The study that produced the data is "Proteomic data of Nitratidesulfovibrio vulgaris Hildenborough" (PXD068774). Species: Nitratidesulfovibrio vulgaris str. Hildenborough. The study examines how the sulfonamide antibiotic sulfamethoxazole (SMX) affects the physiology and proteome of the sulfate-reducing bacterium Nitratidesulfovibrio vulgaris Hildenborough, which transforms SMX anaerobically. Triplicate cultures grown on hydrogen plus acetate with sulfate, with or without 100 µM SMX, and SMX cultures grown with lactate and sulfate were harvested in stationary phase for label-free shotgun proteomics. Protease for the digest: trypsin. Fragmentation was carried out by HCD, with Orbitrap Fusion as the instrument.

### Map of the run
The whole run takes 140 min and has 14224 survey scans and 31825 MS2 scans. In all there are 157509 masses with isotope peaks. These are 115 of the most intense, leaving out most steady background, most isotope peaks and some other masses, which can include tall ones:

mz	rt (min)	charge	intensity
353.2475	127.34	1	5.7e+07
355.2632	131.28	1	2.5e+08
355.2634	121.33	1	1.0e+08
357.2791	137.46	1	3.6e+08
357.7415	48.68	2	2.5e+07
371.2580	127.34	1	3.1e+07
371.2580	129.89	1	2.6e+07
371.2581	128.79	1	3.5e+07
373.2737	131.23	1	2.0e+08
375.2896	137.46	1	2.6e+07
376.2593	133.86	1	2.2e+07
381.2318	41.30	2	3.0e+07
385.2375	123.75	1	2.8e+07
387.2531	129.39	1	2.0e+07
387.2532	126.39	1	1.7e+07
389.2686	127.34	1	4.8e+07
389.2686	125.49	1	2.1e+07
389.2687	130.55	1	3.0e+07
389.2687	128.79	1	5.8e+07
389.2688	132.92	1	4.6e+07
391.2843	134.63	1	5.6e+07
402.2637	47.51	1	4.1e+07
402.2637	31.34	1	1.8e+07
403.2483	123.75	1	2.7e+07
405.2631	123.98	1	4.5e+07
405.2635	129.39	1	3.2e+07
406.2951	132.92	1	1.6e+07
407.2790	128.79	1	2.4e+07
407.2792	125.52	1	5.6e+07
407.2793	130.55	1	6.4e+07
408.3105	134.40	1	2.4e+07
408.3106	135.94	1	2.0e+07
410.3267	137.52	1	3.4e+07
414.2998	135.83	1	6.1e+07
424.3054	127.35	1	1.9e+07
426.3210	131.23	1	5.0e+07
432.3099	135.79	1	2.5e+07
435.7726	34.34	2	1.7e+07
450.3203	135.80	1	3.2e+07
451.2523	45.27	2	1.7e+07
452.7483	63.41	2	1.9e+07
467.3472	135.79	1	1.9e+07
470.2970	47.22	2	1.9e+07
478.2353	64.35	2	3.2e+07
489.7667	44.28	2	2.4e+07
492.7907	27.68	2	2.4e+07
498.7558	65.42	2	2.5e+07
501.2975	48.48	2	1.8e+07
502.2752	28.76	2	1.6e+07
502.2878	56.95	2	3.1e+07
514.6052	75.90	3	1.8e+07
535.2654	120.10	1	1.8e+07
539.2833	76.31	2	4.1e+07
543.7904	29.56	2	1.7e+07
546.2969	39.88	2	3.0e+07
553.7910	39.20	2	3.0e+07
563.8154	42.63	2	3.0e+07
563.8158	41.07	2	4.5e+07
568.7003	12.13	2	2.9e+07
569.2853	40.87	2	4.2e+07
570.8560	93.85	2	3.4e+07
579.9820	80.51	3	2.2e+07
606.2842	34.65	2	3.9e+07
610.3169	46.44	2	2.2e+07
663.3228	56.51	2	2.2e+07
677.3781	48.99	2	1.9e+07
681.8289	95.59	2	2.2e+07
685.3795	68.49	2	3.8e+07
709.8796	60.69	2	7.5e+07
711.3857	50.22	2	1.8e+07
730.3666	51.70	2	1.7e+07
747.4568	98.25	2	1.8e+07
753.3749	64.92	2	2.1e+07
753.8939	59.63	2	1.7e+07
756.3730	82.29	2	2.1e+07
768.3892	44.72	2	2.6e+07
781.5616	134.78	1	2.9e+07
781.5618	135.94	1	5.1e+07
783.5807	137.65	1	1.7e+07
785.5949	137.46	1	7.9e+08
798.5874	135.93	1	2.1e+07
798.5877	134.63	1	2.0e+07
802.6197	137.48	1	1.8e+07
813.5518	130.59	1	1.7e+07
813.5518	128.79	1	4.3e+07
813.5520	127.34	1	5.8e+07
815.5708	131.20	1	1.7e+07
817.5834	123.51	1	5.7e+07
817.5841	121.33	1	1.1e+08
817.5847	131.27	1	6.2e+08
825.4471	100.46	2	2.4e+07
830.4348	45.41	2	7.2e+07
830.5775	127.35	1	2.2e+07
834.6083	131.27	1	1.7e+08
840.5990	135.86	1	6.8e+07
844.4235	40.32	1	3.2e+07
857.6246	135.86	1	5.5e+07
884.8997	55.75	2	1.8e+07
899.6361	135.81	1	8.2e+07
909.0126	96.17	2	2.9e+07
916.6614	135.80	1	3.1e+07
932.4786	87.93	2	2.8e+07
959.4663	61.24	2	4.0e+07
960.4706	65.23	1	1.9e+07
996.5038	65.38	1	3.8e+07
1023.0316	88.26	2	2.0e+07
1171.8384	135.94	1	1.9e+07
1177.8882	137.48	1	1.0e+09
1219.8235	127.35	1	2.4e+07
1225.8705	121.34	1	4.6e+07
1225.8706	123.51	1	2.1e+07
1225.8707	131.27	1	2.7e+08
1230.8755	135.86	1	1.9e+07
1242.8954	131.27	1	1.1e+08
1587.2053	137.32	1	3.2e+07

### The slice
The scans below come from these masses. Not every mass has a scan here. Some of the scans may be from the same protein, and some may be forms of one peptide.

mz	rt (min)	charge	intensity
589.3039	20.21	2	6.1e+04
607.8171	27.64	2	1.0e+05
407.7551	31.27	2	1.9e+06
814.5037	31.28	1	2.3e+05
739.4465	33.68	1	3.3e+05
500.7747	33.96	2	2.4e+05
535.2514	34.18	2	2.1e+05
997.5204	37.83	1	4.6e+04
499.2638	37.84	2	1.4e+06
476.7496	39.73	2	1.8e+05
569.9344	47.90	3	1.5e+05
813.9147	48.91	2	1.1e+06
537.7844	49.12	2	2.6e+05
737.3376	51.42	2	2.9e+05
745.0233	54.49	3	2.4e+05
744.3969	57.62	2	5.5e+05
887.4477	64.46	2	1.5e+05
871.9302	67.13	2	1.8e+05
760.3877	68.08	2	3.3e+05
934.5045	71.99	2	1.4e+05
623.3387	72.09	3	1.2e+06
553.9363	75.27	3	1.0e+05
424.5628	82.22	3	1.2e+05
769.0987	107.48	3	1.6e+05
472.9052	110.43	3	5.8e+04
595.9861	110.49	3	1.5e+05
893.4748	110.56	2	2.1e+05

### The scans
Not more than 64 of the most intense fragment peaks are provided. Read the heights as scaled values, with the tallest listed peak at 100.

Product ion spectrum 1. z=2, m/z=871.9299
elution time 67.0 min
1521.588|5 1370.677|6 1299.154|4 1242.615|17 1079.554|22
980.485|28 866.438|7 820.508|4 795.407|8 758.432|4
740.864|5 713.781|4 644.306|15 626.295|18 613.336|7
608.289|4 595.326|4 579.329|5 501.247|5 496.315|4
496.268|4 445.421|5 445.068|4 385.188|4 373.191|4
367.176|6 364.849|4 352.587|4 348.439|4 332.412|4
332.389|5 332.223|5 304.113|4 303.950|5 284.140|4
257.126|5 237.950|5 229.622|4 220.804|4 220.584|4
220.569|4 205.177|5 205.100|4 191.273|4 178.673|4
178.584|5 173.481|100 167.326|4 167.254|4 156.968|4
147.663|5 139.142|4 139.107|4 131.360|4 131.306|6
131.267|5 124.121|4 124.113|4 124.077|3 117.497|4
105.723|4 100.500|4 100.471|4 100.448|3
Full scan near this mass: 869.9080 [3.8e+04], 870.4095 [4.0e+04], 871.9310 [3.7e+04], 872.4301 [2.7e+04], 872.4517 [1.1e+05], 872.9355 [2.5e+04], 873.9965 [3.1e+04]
Peak identities:
y4 579.329
y6 795.407
y7 866.438
y8 980.485
y9 1079.554
y10 1242.615
y11 1370.677
b3 373.191
b4 501.247
y12-H2O++ 740.864
First choice: IMQQYVNASEYQIR
Confidence: near certain, 99%

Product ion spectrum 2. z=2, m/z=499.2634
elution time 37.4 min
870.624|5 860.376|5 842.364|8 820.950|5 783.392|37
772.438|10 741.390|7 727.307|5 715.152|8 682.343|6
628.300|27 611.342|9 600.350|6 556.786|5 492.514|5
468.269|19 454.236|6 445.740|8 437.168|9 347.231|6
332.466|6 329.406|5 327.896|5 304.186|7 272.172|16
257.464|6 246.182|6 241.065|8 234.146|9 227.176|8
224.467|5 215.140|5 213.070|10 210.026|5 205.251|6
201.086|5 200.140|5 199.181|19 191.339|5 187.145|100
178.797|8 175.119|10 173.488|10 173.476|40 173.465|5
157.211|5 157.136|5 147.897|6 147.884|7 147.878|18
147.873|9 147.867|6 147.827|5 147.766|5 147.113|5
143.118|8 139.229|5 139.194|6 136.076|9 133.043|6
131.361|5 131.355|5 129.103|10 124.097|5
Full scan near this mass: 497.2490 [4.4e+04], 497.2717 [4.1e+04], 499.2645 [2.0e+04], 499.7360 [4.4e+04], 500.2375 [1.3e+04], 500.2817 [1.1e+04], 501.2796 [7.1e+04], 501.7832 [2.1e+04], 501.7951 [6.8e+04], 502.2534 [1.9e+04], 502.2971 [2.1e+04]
Peak identities:
y1 147.113
y2 234.146
y3 347.231
y5 611.342
y7 783.392
b2 215.140
y1-H2O 129.103
a2 187.145
int. GDTY 437.168
imm Y 136.076
First choice: TLGDTYLSK
Confidence: near certain, 99%

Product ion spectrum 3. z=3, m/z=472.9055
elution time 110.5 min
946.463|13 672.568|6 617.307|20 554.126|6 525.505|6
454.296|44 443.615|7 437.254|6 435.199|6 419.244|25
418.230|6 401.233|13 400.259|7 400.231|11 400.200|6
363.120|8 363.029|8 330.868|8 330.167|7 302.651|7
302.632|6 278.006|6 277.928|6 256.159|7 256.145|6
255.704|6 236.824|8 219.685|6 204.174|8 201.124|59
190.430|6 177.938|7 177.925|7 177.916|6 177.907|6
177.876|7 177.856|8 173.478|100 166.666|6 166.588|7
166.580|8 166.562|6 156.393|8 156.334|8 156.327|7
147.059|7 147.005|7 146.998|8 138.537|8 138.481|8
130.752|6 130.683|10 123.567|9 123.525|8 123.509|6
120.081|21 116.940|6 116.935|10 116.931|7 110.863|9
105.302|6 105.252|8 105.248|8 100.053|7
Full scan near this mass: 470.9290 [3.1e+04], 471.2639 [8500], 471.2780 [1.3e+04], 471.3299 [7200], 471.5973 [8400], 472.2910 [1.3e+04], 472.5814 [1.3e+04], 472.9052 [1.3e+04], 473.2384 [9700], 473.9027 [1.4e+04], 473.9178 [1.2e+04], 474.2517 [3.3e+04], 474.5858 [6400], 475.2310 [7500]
Peak identities: no assignments
First choice: not identified

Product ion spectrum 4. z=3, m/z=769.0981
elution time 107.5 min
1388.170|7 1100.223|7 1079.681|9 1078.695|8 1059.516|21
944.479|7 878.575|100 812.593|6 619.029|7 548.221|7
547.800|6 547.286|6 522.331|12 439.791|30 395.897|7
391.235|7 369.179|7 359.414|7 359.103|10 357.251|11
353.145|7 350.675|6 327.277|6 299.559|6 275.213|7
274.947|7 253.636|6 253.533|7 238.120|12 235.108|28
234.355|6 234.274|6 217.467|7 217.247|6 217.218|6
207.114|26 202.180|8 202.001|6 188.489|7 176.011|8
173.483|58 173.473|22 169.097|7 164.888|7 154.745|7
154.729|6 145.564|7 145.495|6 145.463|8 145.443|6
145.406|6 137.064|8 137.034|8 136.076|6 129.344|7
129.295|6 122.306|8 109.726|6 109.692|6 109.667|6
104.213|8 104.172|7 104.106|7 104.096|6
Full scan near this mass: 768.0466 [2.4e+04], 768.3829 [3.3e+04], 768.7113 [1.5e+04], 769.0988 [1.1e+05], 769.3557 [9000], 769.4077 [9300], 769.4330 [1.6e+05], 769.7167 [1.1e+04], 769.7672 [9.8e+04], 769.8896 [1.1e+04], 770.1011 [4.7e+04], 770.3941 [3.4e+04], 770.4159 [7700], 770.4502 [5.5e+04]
Peak identities:
y3 357.251
y8 878.575
y8++ 439.791
y10 1078.695
b2 235.108
b9 944.479
b10 1059.516
a2 207.114
int. PGVD 369.179
int. PPLTL 522.331
imm Y 136.076
First choice: AYVDKNPGVDPASIPPLTLPLK
Confidence: very likely, 90%

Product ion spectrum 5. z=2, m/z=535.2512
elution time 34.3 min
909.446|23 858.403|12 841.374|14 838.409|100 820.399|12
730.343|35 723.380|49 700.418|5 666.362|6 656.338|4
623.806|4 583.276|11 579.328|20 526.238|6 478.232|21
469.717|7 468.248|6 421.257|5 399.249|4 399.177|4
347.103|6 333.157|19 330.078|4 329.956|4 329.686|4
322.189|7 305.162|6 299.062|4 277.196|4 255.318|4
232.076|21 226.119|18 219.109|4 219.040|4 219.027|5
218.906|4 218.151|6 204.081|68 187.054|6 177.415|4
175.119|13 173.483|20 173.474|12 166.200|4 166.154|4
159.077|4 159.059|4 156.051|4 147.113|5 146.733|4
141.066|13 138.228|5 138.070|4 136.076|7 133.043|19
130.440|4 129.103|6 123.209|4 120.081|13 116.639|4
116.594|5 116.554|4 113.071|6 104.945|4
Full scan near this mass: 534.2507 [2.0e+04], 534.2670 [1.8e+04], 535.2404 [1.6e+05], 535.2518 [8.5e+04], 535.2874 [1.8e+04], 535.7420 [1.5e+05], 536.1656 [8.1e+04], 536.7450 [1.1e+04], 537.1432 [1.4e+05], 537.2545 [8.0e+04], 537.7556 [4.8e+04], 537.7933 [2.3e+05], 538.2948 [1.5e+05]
Peak identities:
y1 147.113
y2 218.151
y4 468.248
y5 583.276
y6 730.343
y7 858.403
y8++ 478.232
y1-H2O 129.103
y7-NH3 841.374
y8-NH3++ 469.717
imm F 120.081
imm Y 136.076
First choice: GGPQFDSYAK
Confidence: near certain, 99%
Likely interfering peptide: C(cam)ADGSSAVFR (2+, m/z 535.24): y1 175.119, b2 232.076, y2 322.189, b3 347.103, y3 421.257, y5 579.328, y6 666.362, y7 723.380, y8 838.409, y9 909.446

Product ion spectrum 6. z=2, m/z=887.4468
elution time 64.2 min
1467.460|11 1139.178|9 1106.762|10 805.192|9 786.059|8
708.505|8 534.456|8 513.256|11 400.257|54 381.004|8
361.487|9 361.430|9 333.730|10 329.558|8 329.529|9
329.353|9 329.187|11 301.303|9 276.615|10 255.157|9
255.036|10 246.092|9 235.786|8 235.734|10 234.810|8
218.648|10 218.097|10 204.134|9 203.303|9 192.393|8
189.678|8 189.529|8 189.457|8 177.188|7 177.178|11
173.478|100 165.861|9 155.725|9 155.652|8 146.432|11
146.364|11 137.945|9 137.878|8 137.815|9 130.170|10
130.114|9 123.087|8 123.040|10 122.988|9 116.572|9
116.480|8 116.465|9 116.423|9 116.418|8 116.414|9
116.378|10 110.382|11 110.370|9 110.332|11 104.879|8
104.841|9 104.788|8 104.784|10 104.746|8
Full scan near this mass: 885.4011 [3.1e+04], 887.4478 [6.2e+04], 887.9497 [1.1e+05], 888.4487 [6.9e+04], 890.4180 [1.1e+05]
Peak identities: no assignments
First choice: no confident match

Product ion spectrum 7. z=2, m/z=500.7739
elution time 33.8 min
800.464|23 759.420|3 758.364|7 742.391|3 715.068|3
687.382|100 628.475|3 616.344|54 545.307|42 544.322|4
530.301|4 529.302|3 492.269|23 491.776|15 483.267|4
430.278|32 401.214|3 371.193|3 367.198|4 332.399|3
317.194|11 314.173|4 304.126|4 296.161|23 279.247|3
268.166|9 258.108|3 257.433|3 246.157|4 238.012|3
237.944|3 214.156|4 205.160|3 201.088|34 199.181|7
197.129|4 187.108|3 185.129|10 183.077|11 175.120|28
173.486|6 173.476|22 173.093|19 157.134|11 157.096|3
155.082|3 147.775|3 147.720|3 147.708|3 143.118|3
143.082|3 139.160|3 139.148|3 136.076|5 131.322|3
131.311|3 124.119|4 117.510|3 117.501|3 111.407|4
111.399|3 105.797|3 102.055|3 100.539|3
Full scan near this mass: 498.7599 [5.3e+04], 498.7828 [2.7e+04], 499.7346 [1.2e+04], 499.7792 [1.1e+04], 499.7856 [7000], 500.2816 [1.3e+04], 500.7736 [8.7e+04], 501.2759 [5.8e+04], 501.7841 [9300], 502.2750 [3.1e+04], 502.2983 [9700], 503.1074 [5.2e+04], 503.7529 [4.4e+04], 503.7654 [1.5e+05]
Peak identities:
y1 175.120
y2 246.157
y3 317.194
y4 430.278
y5 545.307
y6 616.344
y7 687.382
y8 800.464
b2 201.088
b3 314.173
b2-H2O 183.077
b3-H2O 296.161
b4-H2O 367.198
a1 102.055
a2 173.093
precursor-H2O++ 491.776
int. AA 143.082
int. AI-CO 157.134
int. AI 185.129
int. AAD 258.108
int. IAAD 371.193
First choice: EAIAADLAAR
Confidence: near certain, 99%

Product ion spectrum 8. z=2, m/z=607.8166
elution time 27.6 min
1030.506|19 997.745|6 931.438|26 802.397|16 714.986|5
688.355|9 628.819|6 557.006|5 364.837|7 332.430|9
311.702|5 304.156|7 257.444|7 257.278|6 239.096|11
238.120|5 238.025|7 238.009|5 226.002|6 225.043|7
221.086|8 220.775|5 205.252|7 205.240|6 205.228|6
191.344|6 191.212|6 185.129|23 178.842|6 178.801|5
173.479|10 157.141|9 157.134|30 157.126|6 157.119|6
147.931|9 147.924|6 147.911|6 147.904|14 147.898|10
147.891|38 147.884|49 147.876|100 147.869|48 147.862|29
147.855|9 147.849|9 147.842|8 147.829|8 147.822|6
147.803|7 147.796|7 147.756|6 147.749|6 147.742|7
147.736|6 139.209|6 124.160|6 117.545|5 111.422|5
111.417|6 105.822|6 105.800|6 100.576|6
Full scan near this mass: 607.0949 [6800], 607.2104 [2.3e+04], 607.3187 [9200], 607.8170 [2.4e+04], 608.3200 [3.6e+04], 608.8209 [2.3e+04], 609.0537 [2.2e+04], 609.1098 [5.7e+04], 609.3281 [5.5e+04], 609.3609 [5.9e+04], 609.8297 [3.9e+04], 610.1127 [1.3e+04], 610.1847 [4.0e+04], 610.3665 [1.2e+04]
Peak identities:
y6 688.355
y7 802.397
y8 931.438
y9 1030.506
b2 185.129
a2 157.134
First choice: ALVENPDETVK
Confidence: very likely, 90%

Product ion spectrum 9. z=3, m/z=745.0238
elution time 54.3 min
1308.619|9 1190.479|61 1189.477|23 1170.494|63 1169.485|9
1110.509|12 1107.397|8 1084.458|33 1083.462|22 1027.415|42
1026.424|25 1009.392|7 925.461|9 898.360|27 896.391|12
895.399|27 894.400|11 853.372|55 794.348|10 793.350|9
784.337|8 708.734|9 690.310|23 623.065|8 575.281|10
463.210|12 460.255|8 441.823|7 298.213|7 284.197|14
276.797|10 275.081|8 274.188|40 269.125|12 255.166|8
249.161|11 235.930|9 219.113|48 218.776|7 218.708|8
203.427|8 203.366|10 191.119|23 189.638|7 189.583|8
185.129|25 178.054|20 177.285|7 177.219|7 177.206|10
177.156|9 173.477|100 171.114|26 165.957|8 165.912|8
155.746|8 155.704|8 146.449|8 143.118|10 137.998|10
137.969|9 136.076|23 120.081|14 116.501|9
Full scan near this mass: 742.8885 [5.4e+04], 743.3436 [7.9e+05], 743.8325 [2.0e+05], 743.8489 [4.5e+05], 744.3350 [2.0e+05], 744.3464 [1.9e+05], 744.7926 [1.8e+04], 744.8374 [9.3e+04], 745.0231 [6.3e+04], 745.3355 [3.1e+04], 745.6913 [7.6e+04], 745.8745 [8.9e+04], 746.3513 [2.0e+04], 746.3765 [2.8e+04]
Peak identities:
y2 274.188
y4 460.255
y5 575.281
y6 690.310
y7 853.372
y10 1110.509
y12 1308.619
b2 171.114
b3 284.197
b9 925.461
a2 143.118
int. NPG 269.125
imm Y 136.076
First choice: AVIVC(cam)NPGNPTGTVYDDADVR
Confidence: very likely, 90%

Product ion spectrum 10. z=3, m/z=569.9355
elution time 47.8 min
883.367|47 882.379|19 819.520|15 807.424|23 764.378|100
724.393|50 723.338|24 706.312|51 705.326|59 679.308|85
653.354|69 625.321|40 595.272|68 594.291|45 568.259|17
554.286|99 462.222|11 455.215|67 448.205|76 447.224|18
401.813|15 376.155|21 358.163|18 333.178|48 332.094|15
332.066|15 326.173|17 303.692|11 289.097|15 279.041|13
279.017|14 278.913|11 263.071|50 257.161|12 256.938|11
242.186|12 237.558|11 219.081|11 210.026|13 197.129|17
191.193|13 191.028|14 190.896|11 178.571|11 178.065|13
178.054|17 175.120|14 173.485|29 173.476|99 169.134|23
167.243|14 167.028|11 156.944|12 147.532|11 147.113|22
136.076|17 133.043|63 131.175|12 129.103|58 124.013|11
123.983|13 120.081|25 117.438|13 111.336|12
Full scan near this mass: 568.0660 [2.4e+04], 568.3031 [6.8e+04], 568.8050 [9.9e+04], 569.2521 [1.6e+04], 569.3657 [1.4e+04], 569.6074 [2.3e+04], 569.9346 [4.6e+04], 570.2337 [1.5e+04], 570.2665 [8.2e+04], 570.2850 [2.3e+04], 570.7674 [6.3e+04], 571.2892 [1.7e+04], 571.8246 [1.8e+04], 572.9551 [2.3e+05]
Peak identities:
y1 147.113
y3 333.178
y4 448.205
y5 595.272
y6 723.338
y7 883.367
b2 197.129
b5 554.286
b6 653.354
b7 724.393
y1-H2O 129.103
y6-H2O 705.326
y6-NH3 706.312
b8-H2O 807.424
a2 169.134
int. PVE 326.173
int. VEE 358.163
int. PVEE 455.215
int. PVEEVA 625.321
imm F 120.081
imm C(cam) 133.043
First choice: VPVEEVATC(cam)QFN(deam)GEK
Confidence: near certain, 98%

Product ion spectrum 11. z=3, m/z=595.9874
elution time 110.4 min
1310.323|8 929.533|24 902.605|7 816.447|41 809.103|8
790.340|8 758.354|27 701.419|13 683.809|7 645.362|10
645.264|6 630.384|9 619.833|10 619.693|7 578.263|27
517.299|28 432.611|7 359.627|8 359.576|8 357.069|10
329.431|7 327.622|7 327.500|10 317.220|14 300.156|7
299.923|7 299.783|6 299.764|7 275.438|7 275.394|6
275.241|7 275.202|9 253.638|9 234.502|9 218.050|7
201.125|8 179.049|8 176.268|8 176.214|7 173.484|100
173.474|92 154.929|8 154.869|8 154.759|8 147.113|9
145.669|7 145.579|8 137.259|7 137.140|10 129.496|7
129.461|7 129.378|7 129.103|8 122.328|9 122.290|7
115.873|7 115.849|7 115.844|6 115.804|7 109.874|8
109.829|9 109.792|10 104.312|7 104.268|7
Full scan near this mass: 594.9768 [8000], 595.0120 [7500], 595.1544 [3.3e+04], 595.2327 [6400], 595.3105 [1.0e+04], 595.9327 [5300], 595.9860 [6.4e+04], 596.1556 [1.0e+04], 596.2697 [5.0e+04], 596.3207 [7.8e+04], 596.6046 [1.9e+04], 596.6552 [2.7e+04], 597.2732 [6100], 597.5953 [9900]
Peak identities:
y1 147.113
y3 317.220
y5 517.299
y6 630.384
y7 701.419
y8 816.447
y9 929.533
b8 758.354
y1-H2O 129.103
int. IDA 300.156
First choice: LVC(cam)ADAAGVIDALAEGLK
Confidence: very likely, 90%

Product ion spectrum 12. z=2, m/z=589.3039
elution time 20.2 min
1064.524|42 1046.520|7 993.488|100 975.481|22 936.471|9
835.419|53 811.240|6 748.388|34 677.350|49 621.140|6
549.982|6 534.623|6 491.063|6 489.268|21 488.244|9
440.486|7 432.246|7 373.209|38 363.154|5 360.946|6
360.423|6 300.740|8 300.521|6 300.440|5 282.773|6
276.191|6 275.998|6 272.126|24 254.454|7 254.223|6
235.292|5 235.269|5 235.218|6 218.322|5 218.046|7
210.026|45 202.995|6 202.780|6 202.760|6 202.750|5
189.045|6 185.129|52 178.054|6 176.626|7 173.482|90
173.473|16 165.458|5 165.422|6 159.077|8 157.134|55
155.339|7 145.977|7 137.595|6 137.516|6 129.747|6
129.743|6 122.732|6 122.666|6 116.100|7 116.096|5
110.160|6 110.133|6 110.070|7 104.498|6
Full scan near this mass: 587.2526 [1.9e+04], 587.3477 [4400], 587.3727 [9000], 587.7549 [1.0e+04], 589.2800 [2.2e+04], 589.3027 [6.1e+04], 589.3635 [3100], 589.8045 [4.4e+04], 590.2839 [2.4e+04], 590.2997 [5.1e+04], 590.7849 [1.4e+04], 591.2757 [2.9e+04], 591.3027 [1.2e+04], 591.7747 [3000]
Peak identities:
y4 432.246
y5 489.268
y7 677.350
y8 748.388
y9 835.419
y10 936.471
y11 993.488
y12 1064.524
b2 185.129
y11-H2O 975.481
y11-H2O++ 488.244
y12-H2O 1046.520
a2 157.134
int. GT 159.077
First choice: IAGTSASTGPSTK
Confidence: near certain, 99%

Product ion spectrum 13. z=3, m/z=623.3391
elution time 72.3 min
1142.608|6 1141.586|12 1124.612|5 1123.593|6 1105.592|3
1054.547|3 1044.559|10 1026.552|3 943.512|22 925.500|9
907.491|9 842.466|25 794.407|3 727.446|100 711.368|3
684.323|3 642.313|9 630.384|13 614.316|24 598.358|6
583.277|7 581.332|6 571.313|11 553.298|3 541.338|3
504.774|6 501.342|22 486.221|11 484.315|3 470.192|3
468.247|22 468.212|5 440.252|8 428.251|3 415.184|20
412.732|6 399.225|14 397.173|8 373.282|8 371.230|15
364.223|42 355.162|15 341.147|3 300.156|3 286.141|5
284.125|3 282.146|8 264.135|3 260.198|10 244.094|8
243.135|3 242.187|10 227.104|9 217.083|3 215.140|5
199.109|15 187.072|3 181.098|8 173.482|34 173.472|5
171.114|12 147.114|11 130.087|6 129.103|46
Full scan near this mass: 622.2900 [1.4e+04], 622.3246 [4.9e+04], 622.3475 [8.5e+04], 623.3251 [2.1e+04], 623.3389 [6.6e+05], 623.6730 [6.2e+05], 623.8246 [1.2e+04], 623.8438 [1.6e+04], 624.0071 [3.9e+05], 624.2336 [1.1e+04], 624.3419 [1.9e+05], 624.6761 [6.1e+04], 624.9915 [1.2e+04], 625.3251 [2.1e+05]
Peak identities:
y1 147.114
y2 260.198
y3 373.282
y5 501.342
y6 630.384
y7++ 364.223
y8 842.466
y9 943.512
y10 1044.559
y11++ 571.313
b2 242.187
b3 371.230
b4 484.315
b5 541.338
b6 598.358
b8++ 412.732
b9 925.500
b10 1026.552
b11 1141.586
y1-H2O 129.103
y1-NH3 130.087
b6-NH3 581.332
b9-H2O 907.491
b10-H2O++ 504.774
int. LG 171.114
int. PT-H2O 181.098
int. GE 187.072
int. PT 199.109
int. EL-CO 215.140
int. TD 217.083
int. EP 227.104
int. EL 243.135
int. GGE 244.094
int. ELG-H2O 282.146
int. GEP 284.125
int. ELG 300.156
int. GGEP 341.147
int. PEGA 355.162
int. PTTD 415.184
int. KELG 428.251
int. PEGAI 468.247
First choice: IKELGGEPTTDPEGAIIK
Confidence: near certain, 99%

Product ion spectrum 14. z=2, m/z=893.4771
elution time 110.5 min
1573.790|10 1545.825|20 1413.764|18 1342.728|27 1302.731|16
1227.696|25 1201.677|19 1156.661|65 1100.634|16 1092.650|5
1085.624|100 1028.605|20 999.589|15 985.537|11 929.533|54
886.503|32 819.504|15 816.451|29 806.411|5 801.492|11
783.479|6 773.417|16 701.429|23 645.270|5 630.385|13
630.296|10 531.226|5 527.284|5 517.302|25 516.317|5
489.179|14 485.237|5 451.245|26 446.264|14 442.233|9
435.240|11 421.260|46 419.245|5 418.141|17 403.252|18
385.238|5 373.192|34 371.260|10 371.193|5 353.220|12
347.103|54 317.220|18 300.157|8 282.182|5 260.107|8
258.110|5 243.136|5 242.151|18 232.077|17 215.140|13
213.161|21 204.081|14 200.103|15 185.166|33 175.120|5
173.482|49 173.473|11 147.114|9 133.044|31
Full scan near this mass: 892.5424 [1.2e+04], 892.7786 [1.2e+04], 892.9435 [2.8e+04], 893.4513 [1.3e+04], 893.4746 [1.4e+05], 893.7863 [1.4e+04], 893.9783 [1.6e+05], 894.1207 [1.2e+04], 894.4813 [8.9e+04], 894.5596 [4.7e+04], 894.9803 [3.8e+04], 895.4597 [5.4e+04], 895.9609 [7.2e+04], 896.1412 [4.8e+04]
The same neutral mass as scan 11, in a different charge state and at about the same time. Recurring here: that scan's y1, y3, y5, y6, y7, y8 and y9.
Peak identities:
y1 147.114
y3 317.220
y4 446.264
y5 517.302
y6 630.385
y7 701.429
y8 816.451
y9 929.533
y10 1028.605
y11 1085.624
y12 1156.661
y13 1227.696
y14 1342.728
y15 1413.764
y16 1573.790
b2 213.161
b3 373.192
b6 630.296
a2 185.166
int. AAG 200.103
int. C(cam)A-CO 204.081
int. C(cam)A 232.077
int. ADA 258.110
int. VC(cam) 260.107
int. IDA 300.157
int. C(cam)AD 347.103
int. DALA 371.193
int. C(cam)ADA 418.141
imm C(cam) 133.044
First choice: LVC(cam)ADAAGVIDALAEGLK
Confidence: near certain, 99%
Likely interfering peptide: IQNETTTLLQEILDR (2+, m/z 893.98): y1 175.120, b2 242.151, b4 485.237, y4 516.317, y6 773.417, y7 886.503, y8 999.589, y9 1100.634, y10 1201.677, y11 1302.731, y13 1545.825

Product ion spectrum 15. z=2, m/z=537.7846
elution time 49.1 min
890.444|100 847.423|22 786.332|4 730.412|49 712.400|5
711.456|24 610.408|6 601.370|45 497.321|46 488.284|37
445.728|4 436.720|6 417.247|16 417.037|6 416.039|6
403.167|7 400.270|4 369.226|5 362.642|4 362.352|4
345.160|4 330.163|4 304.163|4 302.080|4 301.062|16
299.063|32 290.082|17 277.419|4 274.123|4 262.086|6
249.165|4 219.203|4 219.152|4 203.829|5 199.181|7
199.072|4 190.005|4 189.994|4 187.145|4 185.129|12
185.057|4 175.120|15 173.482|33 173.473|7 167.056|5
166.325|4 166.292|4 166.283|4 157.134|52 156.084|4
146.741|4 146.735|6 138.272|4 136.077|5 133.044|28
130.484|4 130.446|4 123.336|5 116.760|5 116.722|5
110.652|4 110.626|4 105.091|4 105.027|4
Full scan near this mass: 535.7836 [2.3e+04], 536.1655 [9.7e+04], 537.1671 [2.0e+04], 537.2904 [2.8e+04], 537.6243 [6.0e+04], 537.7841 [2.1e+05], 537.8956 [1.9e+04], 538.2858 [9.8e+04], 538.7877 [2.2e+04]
Peak identities:
y1 175.120
y2 304.163
y3 417.247
y4 488.284
y5 601.370
y6 730.412
y7 890.444
y7++ 445.728
b2 185.129
b3 345.160
y6-H2O 712.400
y7-H2O++ 436.720
a2 157.134
int. C(cam)E-CO 262.086
int. LC(cam) 274.123
int. C(cam)E 290.082
int. LC(cam)E 403.167
imm C(cam) 133.044
First choice: ALC(cam)ELALER
Confidence: near certain, 99%

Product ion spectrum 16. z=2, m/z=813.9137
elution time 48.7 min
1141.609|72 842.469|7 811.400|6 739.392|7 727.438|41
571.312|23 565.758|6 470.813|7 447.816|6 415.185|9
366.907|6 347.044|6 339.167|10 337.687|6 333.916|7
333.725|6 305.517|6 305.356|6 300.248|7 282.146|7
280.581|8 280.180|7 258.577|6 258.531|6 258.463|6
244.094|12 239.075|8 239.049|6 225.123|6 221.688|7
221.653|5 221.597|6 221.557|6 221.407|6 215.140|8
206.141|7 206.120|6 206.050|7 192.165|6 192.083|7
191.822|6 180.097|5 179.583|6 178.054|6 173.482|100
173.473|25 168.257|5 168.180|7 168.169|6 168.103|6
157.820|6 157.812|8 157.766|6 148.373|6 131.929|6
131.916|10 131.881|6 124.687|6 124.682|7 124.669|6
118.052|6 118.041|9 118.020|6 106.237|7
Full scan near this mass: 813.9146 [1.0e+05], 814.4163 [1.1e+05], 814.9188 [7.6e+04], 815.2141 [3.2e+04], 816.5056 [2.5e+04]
Peak identities:
y7 727.438
y8 842.469
y11 1141.609
y11++ 571.312
b2-H2O 225.123
b3-H2O 282.146
b4-H2O 339.167
a2 215.140
int. GGE 244.094
int. PTTD 415.185
First choice: ELGGEPTTDPEGAIIK
Confidence: toss-up, 60%

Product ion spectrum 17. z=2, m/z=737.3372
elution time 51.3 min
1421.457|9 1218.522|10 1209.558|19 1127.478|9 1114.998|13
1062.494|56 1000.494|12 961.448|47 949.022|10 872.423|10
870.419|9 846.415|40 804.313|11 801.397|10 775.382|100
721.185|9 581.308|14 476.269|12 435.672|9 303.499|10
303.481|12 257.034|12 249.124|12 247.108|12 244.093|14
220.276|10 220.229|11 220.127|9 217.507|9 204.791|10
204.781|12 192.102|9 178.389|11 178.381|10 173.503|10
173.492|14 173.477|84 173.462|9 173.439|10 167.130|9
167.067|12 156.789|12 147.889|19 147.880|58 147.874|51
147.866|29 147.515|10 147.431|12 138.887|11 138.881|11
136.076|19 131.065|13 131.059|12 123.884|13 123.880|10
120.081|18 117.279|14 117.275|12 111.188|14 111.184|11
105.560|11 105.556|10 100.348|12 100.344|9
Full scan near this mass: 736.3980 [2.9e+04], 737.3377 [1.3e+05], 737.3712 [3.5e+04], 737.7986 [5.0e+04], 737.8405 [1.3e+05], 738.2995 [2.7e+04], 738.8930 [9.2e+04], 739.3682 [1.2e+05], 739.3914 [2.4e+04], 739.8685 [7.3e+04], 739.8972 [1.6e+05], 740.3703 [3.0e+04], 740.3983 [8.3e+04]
Peak identities:
y4 476.269
y7 775.382
y8 846.415
y9 961.448
y10 1062.494
y11 1209.558
b2-H2O 247.108
imm F 120.081
imm Y 136.076
First choice: YTFTDAPSDMVAR
Confidence: near certain, 99%

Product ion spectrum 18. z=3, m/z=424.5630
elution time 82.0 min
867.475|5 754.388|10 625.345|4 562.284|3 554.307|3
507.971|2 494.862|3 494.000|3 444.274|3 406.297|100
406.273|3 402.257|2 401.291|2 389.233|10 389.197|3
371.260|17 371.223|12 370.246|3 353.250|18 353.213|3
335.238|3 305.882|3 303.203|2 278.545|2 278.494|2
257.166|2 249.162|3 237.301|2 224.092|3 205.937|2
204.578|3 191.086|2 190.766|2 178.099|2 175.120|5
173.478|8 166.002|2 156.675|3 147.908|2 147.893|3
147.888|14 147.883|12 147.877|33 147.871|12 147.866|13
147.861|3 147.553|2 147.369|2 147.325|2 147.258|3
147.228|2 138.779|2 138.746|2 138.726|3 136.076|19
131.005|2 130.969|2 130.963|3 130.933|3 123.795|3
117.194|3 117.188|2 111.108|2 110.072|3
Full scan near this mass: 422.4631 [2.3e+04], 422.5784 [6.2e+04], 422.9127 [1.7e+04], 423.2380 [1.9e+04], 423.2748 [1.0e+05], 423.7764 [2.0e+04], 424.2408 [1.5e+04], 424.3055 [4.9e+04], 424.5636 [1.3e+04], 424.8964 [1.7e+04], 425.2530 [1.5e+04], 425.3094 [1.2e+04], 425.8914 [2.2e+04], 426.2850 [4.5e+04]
Peak identities:
y1 175.120
y4 554.307
y5 625.345
y6 754.388
y7 867.475
a2 249.162
imm H 110.072
imm Y 136.076
First choice: IYQLEAHLER
Confidence: very likely, 90%

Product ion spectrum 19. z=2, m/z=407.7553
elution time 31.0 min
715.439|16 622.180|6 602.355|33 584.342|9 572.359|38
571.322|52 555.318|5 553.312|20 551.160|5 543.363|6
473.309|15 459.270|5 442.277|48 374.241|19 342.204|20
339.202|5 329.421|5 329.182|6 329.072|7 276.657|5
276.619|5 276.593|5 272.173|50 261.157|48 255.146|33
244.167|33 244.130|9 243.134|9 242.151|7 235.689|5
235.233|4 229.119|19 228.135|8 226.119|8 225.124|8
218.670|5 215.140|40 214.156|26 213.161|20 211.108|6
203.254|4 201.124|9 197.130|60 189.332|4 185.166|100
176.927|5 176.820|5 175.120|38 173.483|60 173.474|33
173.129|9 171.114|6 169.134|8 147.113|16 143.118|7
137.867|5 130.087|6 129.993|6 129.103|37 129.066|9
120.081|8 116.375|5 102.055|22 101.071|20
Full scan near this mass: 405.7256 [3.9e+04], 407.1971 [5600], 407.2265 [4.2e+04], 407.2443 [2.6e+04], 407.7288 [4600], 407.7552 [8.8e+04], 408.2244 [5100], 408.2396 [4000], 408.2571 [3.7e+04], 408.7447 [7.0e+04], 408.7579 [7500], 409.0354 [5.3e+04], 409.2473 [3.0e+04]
Peak identities:
y1 147.113
y2 261.157
y3 374.241
y4 473.309
y5 602.355
y6 715.439
b2 213.161
b3 342.204
y1-H2O 129.103
y1-NH3 130.087
y2-NH3 244.130
y5-H2O 584.342
a2 185.166
imm E 102.055
First choice: VIEVLNK
Confidence: near certain, 99%

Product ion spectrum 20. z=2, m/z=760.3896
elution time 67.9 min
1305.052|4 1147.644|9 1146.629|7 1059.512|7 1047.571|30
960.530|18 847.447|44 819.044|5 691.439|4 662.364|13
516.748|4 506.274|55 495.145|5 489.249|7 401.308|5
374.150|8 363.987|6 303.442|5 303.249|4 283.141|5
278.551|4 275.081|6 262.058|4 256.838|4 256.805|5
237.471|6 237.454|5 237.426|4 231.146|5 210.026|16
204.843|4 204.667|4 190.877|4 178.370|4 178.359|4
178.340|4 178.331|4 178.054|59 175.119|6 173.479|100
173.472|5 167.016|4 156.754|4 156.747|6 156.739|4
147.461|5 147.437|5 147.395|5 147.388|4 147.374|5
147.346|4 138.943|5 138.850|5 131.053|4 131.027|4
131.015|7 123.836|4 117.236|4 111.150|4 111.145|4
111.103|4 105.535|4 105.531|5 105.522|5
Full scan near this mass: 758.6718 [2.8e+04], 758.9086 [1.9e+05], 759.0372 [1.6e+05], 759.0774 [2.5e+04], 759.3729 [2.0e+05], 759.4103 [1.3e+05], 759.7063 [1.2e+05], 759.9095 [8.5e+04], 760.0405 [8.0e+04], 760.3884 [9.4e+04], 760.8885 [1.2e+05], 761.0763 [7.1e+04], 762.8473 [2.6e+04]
Peak identities:
y1 175.119
y4 506.274
y6 662.364
y8 847.447
y9 960.530
y10 1047.571
y11 1146.629
b4 374.150
y4-NH3 489.249
int. GGC(cam) 275.081
First choice: VGGC(cam)VSLGQGVPSFR
Confidence: near certain, 99%

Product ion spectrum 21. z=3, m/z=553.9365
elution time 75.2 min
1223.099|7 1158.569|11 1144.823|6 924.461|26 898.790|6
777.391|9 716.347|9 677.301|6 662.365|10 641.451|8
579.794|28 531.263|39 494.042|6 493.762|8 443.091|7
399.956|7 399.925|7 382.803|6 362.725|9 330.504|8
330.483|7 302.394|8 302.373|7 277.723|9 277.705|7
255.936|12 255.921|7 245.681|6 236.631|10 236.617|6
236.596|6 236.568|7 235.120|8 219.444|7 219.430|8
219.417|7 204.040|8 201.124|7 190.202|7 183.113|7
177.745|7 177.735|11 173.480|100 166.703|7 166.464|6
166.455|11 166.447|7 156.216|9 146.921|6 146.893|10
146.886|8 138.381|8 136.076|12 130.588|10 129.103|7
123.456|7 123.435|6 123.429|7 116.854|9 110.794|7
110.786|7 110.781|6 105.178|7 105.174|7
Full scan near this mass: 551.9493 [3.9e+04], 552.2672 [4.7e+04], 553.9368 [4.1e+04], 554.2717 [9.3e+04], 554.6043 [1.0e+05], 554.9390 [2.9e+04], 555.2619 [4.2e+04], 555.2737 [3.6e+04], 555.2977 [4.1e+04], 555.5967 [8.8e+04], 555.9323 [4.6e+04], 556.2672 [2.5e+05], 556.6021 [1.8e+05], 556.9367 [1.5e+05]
Peak identities:
y5 662.365
y6 777.391
y7 924.461
y8++ 531.263
y9 1158.569
y9++ 579.794
y12++ 716.347
a2 201.124
imm Y 136.076
First choice: LDAMAPHFDYVQPR
Confidence: very likely, 90%

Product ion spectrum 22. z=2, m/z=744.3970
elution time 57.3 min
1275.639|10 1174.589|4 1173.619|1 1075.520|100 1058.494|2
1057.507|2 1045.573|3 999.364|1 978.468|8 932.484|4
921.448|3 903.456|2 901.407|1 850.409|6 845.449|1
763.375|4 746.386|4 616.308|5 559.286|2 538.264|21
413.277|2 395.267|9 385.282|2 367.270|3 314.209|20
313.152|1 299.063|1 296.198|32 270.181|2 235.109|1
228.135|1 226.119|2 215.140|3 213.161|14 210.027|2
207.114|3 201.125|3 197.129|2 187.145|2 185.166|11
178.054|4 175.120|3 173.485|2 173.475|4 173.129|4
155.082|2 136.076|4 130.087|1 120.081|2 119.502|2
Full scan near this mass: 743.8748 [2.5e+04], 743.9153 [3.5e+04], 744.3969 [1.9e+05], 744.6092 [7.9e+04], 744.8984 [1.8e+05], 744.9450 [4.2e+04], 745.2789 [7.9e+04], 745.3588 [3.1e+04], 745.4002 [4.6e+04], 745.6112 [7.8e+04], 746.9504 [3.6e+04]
Peak identities:
y1 175.120
y5 559.286
y6 616.308
y7 763.375
y8 850.409
y9 921.448
y10 978.468
y11 1075.520
y11++ 538.264
y12 1174.589
y13 1275.639
b2 213.161
b3 314.209
b4 413.277
y11-H2O 1057.507
y11-NH3 1058.494
b3-H2O 296.198
b4-H2O 395.267
a2 185.166
a4 385.282
int. PG 155.082
int. TV-CO 173.129
int. IT-CO 187.145
int. VP 197.129
int. TV 201.125
int. SF-CO 207.114
int. IT 215.140
int. PGA 226.119
int. SF 235.109
int. PGAS 313.152
imm F 120.081
First choice: VITVPGASFGPTGER
Confidence: near certain, 99%

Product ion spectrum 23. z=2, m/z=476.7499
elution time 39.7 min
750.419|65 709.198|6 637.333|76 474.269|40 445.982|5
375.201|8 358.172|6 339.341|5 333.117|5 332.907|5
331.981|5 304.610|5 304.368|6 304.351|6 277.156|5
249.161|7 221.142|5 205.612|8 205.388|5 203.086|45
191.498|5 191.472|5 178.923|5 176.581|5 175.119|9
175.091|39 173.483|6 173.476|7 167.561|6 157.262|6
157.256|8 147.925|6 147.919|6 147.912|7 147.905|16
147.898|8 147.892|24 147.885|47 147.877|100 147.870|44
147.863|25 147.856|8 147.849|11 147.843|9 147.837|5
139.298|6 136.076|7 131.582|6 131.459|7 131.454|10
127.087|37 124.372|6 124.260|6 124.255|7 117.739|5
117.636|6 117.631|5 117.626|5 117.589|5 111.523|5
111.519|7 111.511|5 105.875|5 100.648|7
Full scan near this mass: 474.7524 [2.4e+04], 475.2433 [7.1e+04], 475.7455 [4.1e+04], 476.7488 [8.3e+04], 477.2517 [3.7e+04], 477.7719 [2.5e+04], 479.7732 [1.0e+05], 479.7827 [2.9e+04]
Peak identities:
y1 175.119
y3 375.201
y4 474.269
y5 637.333
y6 750.419
b2 203.086
y3-NH3 358.172
a2 175.091
imm Y 136.076
First choice: AMLYVAER
Confidence: near certain, 99%

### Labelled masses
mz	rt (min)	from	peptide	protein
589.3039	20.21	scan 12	IAGTSASTGPSTK	bfr
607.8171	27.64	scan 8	ALVENPDETVK	Uncharacterized protein (Q72ER8)
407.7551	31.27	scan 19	VIEVLNK	bfr
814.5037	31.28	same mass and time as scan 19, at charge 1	VIEVLNK	bfr
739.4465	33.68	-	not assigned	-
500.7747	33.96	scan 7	EAIAADLAAR	Aminotransferase (Q72F23)
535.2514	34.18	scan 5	GGPQFDSYAK	Uncharacterized protein (Q72ER8)
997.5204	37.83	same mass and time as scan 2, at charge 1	TLGDTYLSK	bfr
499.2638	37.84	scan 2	TLGDTYLSK	bfr
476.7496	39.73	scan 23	AMLYVAER	Uncharacterized protein (Q72ER8)
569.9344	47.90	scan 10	VPVEEVATC(cam)QFN(deam)GEK	Uncharacterized protein (Q72ER8)
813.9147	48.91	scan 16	ELGGEPTTDPEGAIIK (uncertain)	bfr, if the peptide is right
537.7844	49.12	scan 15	ALC(cam)ELALER	Aminotransferase (Q72F23)
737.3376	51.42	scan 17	YTFTDAPSDMVAR	Aminotransferase (Q72F23)
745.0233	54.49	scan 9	AVIVC(cam)NPGNPTGTVYDDADVR	Aminotransferase (Q72F23)
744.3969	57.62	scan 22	VITVPGASFGPTGER	Aminotransferase (Q72F23)
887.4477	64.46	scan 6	not assigned	-
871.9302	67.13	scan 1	IMQQYVNASEYQIR	Uncharacterized protein (Q72ER8)
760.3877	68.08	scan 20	VGGC(cam)VSLGQGVPSFR	Aminotransferase (Q72F23)
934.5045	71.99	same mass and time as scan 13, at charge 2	IKELGGEPTTDPEGAIIK	bfr
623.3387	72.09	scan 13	IKELGGEPTTDPEGAIIK	bfr
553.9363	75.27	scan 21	LDAMAPHFDYVQPR	Aminotransferase (Q72F23)
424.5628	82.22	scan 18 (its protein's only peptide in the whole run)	IYQLEAHLER	Aminotransferase, class IV (Q726Q9) (rests on one peptide)
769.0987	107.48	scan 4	AYVDKNPGVDPASIPPLTLPLK	Uncharacterized protein (Q72ER8)
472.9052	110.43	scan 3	not assigned	-
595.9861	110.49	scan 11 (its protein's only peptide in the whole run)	LVC(cam)ADAAGVIDALAEGLK	Amphi-Trp domain-containing protein (Q726D6) (rests on one peptide)
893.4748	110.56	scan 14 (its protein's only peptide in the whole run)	LVC(cam)ADAAGVIDALAEGLK	Amphi-Trp domain-containing protein (Q726D6) (rests on one peptide)

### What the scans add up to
- Scans 1, 4, 5, 8, 10 and 23: 6 peptides of Uncharacterized protein (DVU_0501, Q72ER8). These scans cover residues 14-24, 160-191, 195-223 and 241-248 of its 273 residues.
- Scans 2, 12, 13 and 19: 4 peptides of Bacterioferritin (bfr, Q72C87). These scans cover residues 14-20, 69-86 and 150-171 of its 179 residues. Scan 16 may belong here too.
- Scans 7, 9, 15, 17, 20, 21 and 22: 7 peptides of Aminotransferase (DVU_0392, Q72F23). These scans cover residues 29-43, 76-85, 168-197, 308-321, 330-342 and 350-364 of its 399 residues.